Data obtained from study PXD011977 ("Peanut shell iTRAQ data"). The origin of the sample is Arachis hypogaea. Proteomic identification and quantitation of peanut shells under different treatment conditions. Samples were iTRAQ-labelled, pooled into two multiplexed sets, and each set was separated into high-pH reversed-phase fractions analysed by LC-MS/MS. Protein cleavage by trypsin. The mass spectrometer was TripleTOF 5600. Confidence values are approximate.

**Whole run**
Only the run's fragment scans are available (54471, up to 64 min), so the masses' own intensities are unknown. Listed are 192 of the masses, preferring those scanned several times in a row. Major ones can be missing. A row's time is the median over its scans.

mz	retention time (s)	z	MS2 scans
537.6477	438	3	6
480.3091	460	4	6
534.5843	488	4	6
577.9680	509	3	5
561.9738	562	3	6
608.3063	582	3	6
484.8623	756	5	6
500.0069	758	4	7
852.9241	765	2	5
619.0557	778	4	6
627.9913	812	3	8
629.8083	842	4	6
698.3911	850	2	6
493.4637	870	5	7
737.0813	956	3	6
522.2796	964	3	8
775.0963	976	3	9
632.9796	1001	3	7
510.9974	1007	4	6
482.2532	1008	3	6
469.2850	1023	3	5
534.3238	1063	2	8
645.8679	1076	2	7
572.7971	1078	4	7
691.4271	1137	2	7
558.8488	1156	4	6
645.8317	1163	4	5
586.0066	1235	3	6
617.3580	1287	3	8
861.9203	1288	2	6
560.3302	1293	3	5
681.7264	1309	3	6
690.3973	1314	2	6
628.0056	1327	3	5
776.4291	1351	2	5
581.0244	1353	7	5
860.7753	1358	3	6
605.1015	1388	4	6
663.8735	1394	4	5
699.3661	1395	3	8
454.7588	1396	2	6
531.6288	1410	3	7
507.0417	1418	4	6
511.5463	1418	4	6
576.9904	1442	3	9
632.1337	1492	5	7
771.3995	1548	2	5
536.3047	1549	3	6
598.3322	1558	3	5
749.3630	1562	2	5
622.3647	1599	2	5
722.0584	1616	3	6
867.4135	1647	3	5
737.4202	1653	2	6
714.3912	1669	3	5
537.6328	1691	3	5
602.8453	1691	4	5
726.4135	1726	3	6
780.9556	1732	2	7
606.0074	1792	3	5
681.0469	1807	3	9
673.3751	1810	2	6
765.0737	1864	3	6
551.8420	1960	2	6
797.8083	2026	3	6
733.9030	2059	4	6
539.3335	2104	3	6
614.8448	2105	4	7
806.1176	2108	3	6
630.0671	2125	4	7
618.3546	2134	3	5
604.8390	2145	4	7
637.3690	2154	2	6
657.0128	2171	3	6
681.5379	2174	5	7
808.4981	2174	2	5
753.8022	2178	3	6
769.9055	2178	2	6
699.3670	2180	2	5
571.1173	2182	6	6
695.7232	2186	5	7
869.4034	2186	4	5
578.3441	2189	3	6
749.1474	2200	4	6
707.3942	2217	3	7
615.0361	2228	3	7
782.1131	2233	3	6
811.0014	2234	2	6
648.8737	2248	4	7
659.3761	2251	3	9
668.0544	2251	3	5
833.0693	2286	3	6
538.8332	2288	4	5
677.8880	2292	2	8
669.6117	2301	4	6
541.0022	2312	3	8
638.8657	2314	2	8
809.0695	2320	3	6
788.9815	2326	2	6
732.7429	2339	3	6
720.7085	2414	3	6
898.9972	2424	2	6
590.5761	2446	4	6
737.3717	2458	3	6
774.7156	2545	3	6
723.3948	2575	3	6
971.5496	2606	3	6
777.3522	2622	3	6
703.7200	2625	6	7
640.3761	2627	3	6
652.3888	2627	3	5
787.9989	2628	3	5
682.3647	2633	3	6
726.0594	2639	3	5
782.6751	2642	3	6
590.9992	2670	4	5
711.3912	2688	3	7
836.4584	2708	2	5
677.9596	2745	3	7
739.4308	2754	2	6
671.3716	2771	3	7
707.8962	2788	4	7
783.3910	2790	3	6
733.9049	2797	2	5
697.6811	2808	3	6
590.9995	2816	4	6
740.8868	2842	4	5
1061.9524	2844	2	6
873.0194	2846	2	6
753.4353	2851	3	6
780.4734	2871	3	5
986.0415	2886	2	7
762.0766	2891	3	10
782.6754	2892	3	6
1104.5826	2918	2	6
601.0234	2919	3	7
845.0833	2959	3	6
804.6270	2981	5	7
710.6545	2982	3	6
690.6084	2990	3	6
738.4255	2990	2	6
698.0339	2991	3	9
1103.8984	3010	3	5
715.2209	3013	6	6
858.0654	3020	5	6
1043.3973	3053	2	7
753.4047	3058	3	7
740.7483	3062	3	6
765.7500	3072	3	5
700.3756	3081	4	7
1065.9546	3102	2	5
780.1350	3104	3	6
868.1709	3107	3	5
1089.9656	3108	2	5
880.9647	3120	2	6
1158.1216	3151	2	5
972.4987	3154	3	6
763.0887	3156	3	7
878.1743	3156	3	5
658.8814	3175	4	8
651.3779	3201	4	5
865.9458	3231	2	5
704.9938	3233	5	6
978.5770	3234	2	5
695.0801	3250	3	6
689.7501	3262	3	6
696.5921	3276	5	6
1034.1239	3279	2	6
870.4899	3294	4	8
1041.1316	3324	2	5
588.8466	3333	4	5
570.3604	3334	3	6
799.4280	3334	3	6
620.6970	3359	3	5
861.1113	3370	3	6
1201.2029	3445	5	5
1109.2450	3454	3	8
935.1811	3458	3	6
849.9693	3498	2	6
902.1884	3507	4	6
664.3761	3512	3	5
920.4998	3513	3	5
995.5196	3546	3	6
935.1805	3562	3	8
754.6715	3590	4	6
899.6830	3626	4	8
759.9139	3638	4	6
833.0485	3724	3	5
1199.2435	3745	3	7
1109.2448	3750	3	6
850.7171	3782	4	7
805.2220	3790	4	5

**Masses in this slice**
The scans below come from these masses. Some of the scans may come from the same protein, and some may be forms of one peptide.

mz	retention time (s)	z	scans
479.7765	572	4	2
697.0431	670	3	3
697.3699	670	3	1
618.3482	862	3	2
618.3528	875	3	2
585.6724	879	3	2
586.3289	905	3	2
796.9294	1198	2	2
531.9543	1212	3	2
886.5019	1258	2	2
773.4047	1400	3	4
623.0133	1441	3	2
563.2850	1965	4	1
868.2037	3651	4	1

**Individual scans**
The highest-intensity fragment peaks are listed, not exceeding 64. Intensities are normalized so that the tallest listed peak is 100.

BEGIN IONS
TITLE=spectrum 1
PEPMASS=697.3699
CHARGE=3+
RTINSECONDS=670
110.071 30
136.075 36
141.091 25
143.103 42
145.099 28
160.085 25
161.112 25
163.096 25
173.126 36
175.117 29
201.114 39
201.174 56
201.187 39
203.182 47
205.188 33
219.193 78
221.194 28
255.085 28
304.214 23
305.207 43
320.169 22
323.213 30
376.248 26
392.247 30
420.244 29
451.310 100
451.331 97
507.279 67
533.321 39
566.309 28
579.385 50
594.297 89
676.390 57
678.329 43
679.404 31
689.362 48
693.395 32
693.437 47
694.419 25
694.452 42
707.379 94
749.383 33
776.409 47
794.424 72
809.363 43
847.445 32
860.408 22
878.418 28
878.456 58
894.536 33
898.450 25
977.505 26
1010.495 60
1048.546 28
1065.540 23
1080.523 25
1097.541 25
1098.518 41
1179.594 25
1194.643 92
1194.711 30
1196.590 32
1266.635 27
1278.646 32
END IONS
Peptide call: [iTRAQ8plex]-SDSISTN[Deamidated]SVSIN[Deamidated]QK[iTRAQ8plex] [probable]
Source protein: SAP domain-containing protein (Ahy_A03g011919, A0A445DS31)
Peak labels: y1 451.310, y2 579.385, y5 894.536, b1 392.247, b2 507.279, b3 594.297, b4 707.379, b5 794.424, b7 1010.495, b8 1097.541, b9 1196.590, b5-H2O 776.409, a3 566.309

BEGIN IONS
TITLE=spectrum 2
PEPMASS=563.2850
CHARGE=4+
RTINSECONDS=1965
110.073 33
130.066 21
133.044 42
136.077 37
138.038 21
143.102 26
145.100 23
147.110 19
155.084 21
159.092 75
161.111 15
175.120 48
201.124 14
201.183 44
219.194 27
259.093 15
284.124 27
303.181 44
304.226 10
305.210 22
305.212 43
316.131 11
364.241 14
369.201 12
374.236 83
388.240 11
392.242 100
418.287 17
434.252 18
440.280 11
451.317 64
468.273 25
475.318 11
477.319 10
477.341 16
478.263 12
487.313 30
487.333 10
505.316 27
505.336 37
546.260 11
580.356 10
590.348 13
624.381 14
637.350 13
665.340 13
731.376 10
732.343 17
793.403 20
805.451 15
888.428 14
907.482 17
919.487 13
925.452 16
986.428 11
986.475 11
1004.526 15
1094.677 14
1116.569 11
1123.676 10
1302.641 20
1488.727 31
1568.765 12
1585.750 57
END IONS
Peptide call: [iTRAQ8plex]-SLC[Carbamidomethyl]PGEWIDRWNEQR [secure]
Source protein: Cytochrome c oxidase subunit 6b-1 (Ahy_B07g086174, A0A444Y9E9)
Peak labels: y1 175.120, y2 303.181, y4 546.260, y5 732.343, y6 888.428, y8 1116.569, y9 1302.641, y11 1488.727, y12 1585.750, b1 392.242, b2 505.336, y7-NH3 986.428, b2-H2O 487.313, a2 477.341, int. PGE 284.124, Imm-C(cam) 133.044, Imm-W 159.092, whole tag 305.212

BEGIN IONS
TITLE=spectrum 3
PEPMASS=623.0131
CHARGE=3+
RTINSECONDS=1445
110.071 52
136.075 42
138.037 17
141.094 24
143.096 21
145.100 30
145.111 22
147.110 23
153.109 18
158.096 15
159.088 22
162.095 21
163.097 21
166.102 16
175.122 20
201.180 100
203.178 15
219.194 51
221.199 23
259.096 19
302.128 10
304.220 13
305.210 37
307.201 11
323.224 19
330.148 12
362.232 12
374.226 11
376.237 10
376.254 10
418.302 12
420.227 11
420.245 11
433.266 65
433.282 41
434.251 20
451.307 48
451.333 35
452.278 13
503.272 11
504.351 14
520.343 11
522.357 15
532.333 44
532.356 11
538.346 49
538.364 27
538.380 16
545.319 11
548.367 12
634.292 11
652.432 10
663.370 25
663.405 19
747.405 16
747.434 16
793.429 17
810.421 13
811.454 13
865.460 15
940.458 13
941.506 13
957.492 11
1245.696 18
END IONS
Peptide call: [iTRAQ8plex]-QVMM[Oxidation]FSATLSK[iTRAQ8plex] [probable]
Source protein: RNA helicase (DS421_19g637290, A0A6B9V4W0)
Peak labels: y1 451.307, y2 538.346, b1 433.266, b2 532.333, b3 663.370, b4 810.421, b5 957.492, y2-H2O 520.343, b5-NH3 940.458, a2 504.351, whole tag 305.210

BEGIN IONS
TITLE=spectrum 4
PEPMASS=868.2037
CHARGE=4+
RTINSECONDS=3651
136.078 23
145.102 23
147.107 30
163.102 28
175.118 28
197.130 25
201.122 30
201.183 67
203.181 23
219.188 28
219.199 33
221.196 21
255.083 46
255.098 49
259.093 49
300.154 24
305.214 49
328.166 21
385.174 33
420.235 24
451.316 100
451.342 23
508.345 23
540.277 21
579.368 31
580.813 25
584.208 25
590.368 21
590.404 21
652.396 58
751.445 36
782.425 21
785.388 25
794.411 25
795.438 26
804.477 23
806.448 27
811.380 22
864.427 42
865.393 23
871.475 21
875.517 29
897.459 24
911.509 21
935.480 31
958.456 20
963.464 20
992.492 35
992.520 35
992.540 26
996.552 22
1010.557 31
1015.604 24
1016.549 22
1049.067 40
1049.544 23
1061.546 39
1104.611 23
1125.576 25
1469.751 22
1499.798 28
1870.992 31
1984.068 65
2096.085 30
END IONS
Peptide call: [iTRAQ8plex]-DSQTEPVVAEVVDTIINDETVEMAEK[iTRAQ8plex] [uncertain]
Source protein: SAP domain-containing protein (Ahy_A03g011919, A0A445DS31), if the peptide is right
Peak labels: y1 451.316, y4 782.425, y6 1010.557, b1 420.235, b7 1061.546, y6-H2O 992.540, b15-NH3 1870.992, b16-NH3 1984.068

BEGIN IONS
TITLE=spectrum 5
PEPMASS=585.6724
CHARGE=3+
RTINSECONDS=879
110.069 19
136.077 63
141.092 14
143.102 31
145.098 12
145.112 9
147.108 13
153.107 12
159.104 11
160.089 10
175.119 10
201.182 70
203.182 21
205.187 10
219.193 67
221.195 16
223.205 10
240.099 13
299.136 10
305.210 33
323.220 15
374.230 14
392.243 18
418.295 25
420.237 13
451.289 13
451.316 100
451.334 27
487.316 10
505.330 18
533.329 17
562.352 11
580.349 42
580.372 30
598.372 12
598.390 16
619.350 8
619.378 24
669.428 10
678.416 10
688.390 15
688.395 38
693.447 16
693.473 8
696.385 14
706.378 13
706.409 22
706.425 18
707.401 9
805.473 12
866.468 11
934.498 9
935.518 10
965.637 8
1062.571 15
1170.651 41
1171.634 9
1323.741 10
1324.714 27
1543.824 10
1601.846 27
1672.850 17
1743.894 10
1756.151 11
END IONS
Peptide call: [iTRAQ8plex]-SINSVEQIEK[iTRAQ8plex] [secure]
Source protein: Serine/threonine-protein phosphatase (Ahy_A02g006024, A0A445E8Z0)
Peak labels: y1 451.316, y2 580.349, y3 693.447, b1 392.243, b2 505.330, b3 619.378, b4 706.409, b5 805.473, b6 934.498, b7 1062.571, y2-H2O 562.352, b2-H2O 487.316, b4-H2O 688.395, whole tag 305.210

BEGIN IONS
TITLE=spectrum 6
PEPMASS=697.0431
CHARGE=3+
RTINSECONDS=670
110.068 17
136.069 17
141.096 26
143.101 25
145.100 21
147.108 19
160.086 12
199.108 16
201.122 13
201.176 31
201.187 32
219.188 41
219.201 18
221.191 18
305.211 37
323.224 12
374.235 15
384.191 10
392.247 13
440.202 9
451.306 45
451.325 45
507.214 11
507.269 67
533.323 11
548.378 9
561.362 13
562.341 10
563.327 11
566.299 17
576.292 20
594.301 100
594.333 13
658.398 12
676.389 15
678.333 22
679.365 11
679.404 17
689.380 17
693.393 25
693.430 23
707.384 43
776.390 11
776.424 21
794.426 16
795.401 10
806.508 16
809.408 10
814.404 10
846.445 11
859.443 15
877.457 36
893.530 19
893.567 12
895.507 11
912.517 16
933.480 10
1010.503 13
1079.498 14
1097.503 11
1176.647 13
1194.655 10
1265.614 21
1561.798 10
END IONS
Compared with scan 1, the neutral mass is about 0.98 Da lighter. The peaks in common include that scan's b1, b2, b3, b4, b5 and b7.
Peptide call: [iTRAQ8plex]-SDSISTN[Deamidated]SVSINQK[iTRAQ8plex] [secure]
Source protein: SAP domain-containing protein (Ahy_A03g011919, A0A445DS31)
Peak labels: y1 451.325, y3 693.430, y4 806.508, y5 893.530, y8 1194.655, b1 392.247, b2 507.269, b3 594.301, b4 707.384, b5 794.426, b7 1010.503, y2-NH3 562.341, y3-NH3 676.389, y8-H2O 1176.647, b3-H2O 576.292, b4-H2O 689.380, b5-H2O 776.424, b6-H2O 877.457, b8-H2O 1079.498, b10-H2O 1265.614, a3 566.299

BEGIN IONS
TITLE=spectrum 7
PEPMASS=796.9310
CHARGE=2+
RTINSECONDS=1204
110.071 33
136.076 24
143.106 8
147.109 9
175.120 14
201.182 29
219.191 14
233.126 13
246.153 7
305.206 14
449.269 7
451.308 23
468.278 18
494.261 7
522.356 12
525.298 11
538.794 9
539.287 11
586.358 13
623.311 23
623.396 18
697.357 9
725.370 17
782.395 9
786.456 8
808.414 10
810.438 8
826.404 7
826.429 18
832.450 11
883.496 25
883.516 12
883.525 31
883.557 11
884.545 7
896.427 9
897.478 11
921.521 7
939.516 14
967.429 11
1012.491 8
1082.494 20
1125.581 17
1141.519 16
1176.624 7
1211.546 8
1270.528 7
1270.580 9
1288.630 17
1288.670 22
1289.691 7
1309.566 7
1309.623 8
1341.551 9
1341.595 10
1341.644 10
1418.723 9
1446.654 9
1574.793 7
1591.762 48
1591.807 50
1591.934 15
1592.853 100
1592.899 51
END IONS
Peptide call: [iTRAQ8plex]-YGHVMDLVAQR [probable]
Source protein: Serine/threonine-protein phosphatase (Ahy_A02g006024, A0A445E8Z0)
Peak labels: y1 175.120, y5 586.358, y7 832.450, y10 1125.581, b1 468.278, b2 525.298, b10 1418.723, parent 1592.853, Imm-H 110.071, Imm-Y 136.076

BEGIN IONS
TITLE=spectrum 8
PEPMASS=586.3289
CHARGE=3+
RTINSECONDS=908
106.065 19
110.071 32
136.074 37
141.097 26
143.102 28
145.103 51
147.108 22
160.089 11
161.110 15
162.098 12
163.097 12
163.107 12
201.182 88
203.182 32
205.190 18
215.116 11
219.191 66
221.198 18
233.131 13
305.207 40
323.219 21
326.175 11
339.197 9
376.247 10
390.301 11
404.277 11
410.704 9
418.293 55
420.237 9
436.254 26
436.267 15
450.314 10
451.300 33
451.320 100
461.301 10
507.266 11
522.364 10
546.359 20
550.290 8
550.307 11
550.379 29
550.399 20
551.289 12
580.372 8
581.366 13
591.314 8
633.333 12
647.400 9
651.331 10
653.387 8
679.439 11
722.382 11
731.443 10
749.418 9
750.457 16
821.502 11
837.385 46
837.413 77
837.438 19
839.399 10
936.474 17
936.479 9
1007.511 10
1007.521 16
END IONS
Peptide call: [iTRAQ8plex]-MNTADVAAEVK[iTRAQ8plex] [secure]
Source protein: CCHC-type domain-containing protein (Ahy_B04g070039, A0A444ZEA5)
Peak labels: y1 451.320, y2 550.379, y3 679.439, y4 750.457, y5 821.502, b1 436.254, b2 550.290, b3 651.331, b4 722.382, b5 837.413, b6 936.474, b7 1007.511, b3-H2O 633.333

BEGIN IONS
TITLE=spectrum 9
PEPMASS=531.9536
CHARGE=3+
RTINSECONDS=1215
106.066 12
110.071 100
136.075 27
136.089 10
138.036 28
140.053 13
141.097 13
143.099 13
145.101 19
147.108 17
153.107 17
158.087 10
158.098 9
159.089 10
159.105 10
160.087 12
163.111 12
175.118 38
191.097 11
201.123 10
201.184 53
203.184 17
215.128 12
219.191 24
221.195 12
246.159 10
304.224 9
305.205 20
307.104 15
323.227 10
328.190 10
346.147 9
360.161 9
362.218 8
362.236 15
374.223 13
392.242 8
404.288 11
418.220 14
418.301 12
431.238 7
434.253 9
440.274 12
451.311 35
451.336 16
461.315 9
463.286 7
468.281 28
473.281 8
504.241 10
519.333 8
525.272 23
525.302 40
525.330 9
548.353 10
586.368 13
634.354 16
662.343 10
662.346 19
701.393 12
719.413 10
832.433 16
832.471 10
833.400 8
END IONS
Peptide call: [iTRAQ8plex]-YGHVMDLVAQR with an M+1 precursor [secure]
Source protein: Serine/threonine-protein phosphatase (Ahy_A02g006024, A0A445E8Z0)
Peak labels: y1 175.118, y4 473.281, y5 586.368, y6 701.393, y7 832.433, b1 468.281, b2 525.302, b3 662.346, b6++ 504.241, a1 440.274, a3 634.354, int. MDL 360.161, Imm-H 110.071, Imm-Y 136.075

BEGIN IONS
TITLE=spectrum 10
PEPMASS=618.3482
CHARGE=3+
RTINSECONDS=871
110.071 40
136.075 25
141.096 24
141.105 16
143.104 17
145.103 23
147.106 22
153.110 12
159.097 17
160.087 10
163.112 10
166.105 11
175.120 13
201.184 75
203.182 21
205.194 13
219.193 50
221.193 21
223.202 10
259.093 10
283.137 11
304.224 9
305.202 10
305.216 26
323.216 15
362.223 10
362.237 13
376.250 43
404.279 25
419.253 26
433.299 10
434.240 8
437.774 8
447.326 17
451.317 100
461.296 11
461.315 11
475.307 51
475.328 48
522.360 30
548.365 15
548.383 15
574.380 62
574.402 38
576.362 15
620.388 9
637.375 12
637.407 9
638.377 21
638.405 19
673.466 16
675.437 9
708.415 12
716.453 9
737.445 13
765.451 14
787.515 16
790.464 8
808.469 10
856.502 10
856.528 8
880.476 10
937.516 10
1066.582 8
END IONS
Peptide call: [iTRAQ8plex]-AVVVNSVDGADAK[iTRAQ8plex] [probable]
Source protein: glyoxylate reductase (NADP(+)) (Ahy_A07g037332, A0A445CIE8)
Peak labels: y1 451.317, y2 522.360, y3 637.375, y4 708.415, y5 765.451, y6 880.476, y8 1066.582, b1 376.250, b3 574.380, b4 673.466, b6-H2O 856.528, a2 447.326, whole tag 305.216

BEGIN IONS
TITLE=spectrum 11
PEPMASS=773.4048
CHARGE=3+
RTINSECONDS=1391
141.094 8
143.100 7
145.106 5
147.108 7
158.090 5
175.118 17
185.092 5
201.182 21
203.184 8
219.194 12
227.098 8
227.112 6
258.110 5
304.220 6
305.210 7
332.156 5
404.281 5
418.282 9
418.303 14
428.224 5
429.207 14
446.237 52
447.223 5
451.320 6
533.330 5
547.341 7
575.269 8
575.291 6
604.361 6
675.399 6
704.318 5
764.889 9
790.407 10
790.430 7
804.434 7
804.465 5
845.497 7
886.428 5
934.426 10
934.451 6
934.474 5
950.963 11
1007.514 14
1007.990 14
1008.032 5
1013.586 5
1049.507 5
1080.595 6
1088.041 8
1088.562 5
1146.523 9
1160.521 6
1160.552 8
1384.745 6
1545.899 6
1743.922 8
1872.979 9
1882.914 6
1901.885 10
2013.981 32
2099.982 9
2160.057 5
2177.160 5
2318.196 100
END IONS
Peptide call: [iTRAQ8plex]-LEQDIVRPEMVEEPSSR [probable]
Source protein: SAP domain-containing protein (Ahy_A10g050154, A0A445B8P8)
Peak labels: y1 175.118, y4 446.237, y5 575.269, y6 704.318, y8 934.426, y10 1160.521, y13++ 764.889, y15++ 886.428, y16++ 950.963, b1 418.303, b2 547.341, b3 675.399, b4 790.430, b12 1743.922, b13 1872.979, y1-NH3 158.090, y3-NH3 332.156, y4-H2O 428.224, y4-NH3 429.207, y16-H2O 1882.914, parent 2318.196, whole tag 305.210

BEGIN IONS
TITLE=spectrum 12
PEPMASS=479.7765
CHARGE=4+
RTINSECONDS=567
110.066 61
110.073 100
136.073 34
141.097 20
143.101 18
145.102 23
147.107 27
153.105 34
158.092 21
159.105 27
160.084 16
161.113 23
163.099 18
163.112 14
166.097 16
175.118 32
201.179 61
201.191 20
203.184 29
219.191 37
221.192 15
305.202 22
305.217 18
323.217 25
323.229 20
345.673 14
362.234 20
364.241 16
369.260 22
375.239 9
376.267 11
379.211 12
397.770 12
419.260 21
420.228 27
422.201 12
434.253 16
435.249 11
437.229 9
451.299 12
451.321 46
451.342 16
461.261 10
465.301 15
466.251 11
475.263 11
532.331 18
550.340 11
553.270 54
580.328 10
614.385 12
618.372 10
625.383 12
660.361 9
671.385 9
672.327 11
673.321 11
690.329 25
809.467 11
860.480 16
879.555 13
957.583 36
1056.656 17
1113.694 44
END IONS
Peptide call: [iTRAQ8plex]-K[iTRAQ8plex]GYVGIHSSGFR [secure]
Source protein: RNA helicase (DS421_19g637290, A0A6B9V4W0)
Peak labels: y1 175.118, y3 379.211, y5 553.270, y6 690.329, y6++ 345.673, b1++ 369.260, b2++ 397.770, b3 957.583, b4 1056.656, b5 1113.694, y1-NH3 158.092, y6-H2O 672.327, y8-NH3++ 422.201, Imm-H 110.073, Imm-Y 136.073

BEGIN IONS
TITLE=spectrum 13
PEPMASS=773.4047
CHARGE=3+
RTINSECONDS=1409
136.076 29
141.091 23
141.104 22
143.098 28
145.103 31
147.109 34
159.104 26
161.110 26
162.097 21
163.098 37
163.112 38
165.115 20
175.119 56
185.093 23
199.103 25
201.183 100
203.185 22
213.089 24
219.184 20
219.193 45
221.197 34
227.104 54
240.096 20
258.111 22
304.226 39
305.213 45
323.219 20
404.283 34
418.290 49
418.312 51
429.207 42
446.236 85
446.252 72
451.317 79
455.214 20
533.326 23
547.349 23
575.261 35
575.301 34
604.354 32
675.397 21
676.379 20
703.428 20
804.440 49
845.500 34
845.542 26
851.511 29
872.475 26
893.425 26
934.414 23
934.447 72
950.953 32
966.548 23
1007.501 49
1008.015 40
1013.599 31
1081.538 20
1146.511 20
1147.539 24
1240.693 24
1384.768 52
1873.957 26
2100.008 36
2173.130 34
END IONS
Peptide call: [iTRAQ8plex]-LEQEIVRPDMVEEPSSR [secure]
Source protein: SAP domain-containing protein (Ahy_A03g011919, A0A445DS31)
Peak labels: y1 175.119, y4 446.236, y8 934.414, y10 1146.511, y16++ 950.953, b1 418.290, b2 547.349, b3 675.397, b4 804.440, b9 1384.768, b12++ 872.475, y4-NH3 429.207, int. VEEP 455.214, whole tag 305.213

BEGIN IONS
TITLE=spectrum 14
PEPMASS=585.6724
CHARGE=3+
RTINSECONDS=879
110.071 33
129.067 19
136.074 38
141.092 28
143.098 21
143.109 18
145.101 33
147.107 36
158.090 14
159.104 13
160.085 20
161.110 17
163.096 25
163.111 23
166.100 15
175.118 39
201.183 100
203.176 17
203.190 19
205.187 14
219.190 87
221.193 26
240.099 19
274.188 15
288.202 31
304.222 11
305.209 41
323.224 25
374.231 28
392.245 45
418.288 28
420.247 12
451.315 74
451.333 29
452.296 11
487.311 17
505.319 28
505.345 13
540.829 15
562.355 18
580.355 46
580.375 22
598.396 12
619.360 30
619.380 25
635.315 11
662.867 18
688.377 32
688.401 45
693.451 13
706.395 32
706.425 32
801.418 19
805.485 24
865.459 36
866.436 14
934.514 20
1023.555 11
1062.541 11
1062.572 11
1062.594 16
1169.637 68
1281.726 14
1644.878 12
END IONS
The same precursor as scan 5 and at about the same time. Shared peaks include that scan's b3, b4, b5, b6, b7, y1, y2 and y3.
Peptide call: [iTRAQ8plex]-SINSVEQIEK[iTRAQ8plex] [secure]
Source protein: Serine/threonine-protein phosphatase (Ahy_A02g006024, A0A445E8Z0)
Peak labels: y1 451.315, y2 580.355, y3 693.451, b1 392.245, b2 505.319, b3 619.380, b4 706.395, b5 805.485, b6 934.514, b7 1062.572, y2-H2O 562.355, b2-H2O 487.311, b4-H2O 688.401

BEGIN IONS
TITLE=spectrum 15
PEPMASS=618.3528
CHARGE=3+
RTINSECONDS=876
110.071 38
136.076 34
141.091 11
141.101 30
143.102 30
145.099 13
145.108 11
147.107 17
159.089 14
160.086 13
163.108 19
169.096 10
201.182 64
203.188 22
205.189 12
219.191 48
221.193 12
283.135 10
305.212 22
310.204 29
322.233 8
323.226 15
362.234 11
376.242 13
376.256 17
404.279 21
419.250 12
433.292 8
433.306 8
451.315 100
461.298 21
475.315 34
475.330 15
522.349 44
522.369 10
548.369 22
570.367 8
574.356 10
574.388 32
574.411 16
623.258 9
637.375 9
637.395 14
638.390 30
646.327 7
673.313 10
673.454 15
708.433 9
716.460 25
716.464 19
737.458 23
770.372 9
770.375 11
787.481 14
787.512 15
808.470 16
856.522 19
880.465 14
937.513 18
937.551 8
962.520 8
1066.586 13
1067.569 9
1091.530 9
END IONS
Same precursor as scan 10 and at about the same time. Recurring here: scan 10's b1, b3, b4, y1, y2, y3, y6 and y8.
Peptide call: [iTRAQ8plex]-AVVVNSVDGADAK[iTRAQ8plex] [secure]
Source protein: glyoxylate reductase (NADP(+)) (Ahy_A07g037332, A0A445CIE8)
Peak labels: y1 451.315, y2 522.349, y3 637.375, y4 708.433, y6 880.465, y8 1066.586, b1 376.256, b2 475.315, b3 574.388, b4 673.454, b5 787.512, y1-H2O 433.306, y7-NH3 962.520, b6-H2O 856.522, whole tag 305.212

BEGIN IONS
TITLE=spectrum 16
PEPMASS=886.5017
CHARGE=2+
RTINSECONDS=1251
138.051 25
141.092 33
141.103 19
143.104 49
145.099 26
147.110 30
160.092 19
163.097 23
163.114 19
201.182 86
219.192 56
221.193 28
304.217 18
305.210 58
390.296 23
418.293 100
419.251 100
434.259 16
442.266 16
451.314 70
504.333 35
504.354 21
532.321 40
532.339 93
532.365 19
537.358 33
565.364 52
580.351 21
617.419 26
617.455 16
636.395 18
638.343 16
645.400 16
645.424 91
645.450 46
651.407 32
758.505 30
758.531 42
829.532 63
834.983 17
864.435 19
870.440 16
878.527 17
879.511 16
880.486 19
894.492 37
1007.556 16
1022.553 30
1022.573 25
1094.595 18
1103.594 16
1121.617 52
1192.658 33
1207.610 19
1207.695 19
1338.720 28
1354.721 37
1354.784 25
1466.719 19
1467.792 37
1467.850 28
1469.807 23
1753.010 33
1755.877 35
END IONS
Peptide call: [iTRAQ8plex]-LFAEEQVAEK[iTRAQ8plex] [secure]
Source protein: V-type proton ATPase subunit D (Ahy_A09g046701, A0A445BQK6)
Peak labels: y1 451.314, y2 580.351, y3 651.407, y5 878.527, y6 1007.556, y9 1354.721, b1 418.293, b2 565.364, b3 636.395, b5 894.492, b6 1022.553, b7 1121.617, b8 1192.658, b7-H2O 1103.594, a1 390.296

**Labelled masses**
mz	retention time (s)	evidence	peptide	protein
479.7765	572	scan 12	[iTRAQ8plex]-K[iTRAQ8plex]GYVGIHSSGFR	RNA helicase (A0A6B9V4W0)
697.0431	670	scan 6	[iTRAQ8plex]-SDSISTN[Deamidated]SVSINQK[iTRAQ8plex]	SAP domain-containing protein (A0A445DS31)
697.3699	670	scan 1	[iTRAQ8plex]-SDSISTN[Deamidated]SVSIN[Deamidated]QK[iTRAQ8plex]	SAP domain-containing protein (A0A445DS31)
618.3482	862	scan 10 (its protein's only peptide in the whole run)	[iTRAQ8plex]-AVVVNSVDGADAK[iTRAQ8plex]	glyoxylate reductase (NADP(+)) (A0A445CIE8) (rests on one peptide)
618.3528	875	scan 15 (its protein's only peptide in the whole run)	[iTRAQ8plex]-AVVVNSVDGADAK[iTRAQ8plex]	glyoxylate reductase (NADP(+)) (A0A445CIE8) (rests on one peptide)
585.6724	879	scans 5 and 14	[iTRAQ8plex]-SINSVEQIEK[iTRAQ8plex]	Serine/threonine-protein phosphatase (A0A445E8Z0)
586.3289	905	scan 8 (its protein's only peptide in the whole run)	[iTRAQ8plex]-MNTADVAAEVK[iTRAQ8plex]	CCHC-type domain-containing protein (A0A444ZEA5) (rests on one peptide)
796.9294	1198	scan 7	[iTRAQ8plex]-YGHVMDLVAQR	Serine/threonine-protein phosphatase (A0A445E8Z0)
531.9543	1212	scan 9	[iTRAQ8plex]-YGHVMDLVAQR with an M+1 precursor	Serine/threonine-protein phosphatase (A0A445E8Z0)
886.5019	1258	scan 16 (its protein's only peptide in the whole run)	[iTRAQ8plex]-LFAEEQVAEK[iTRAQ8plex]	V-type proton ATPase subunit D (A0A445BQK6) (rests on one peptide)
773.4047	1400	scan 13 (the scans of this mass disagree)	[iTRAQ8plex]-LEQEIVRPDMVEEPSSR	SAP domain-containing protein (A0A445DS31)
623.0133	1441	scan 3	[iTRAQ8plex]-QVMM[Oxidation]FSATLSK[iTRAQ8plex]	RNA helicase (A0A6B9V4W0)
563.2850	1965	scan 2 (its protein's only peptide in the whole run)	[iTRAQ8plex]-SLC[Carbamidomethyl]PGEWIDRWNEQR	Cytochrome c oxidase subunit 6b-1 (A0A444Y9E9) (rests on one peptide)
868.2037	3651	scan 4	[iTRAQ8plex]-DSQTEPVVAEVVDTIINDETVEMAEK[iTRAQ8plex] (uncertain)	SAP domain-containing protein (A0A445DS31), if the peptide is right

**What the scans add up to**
- Scans 1, 6 and 13: 2 peptides of SAP domain-containing protein (Ahy_A03g011919, A0A445DS31). These scans cover residues 275-288 and 302-318 of its 720 residues. Scan 4 may belong here too.
- Scans 3 and 12: 2 peptides of RNA helicase (DS421_19g637290, A0A6B9V4W0). These scans cover residues 106-117 and 292-302 of its 495 residues.
- Scans 5, 7, 9 and 14: 2 peptides of Serine/threonine-protein phosphatase (Ahy_A02g006024, A0A445E8Z0). These scans cover residues 153-163 and 714-723 of its 886 residues.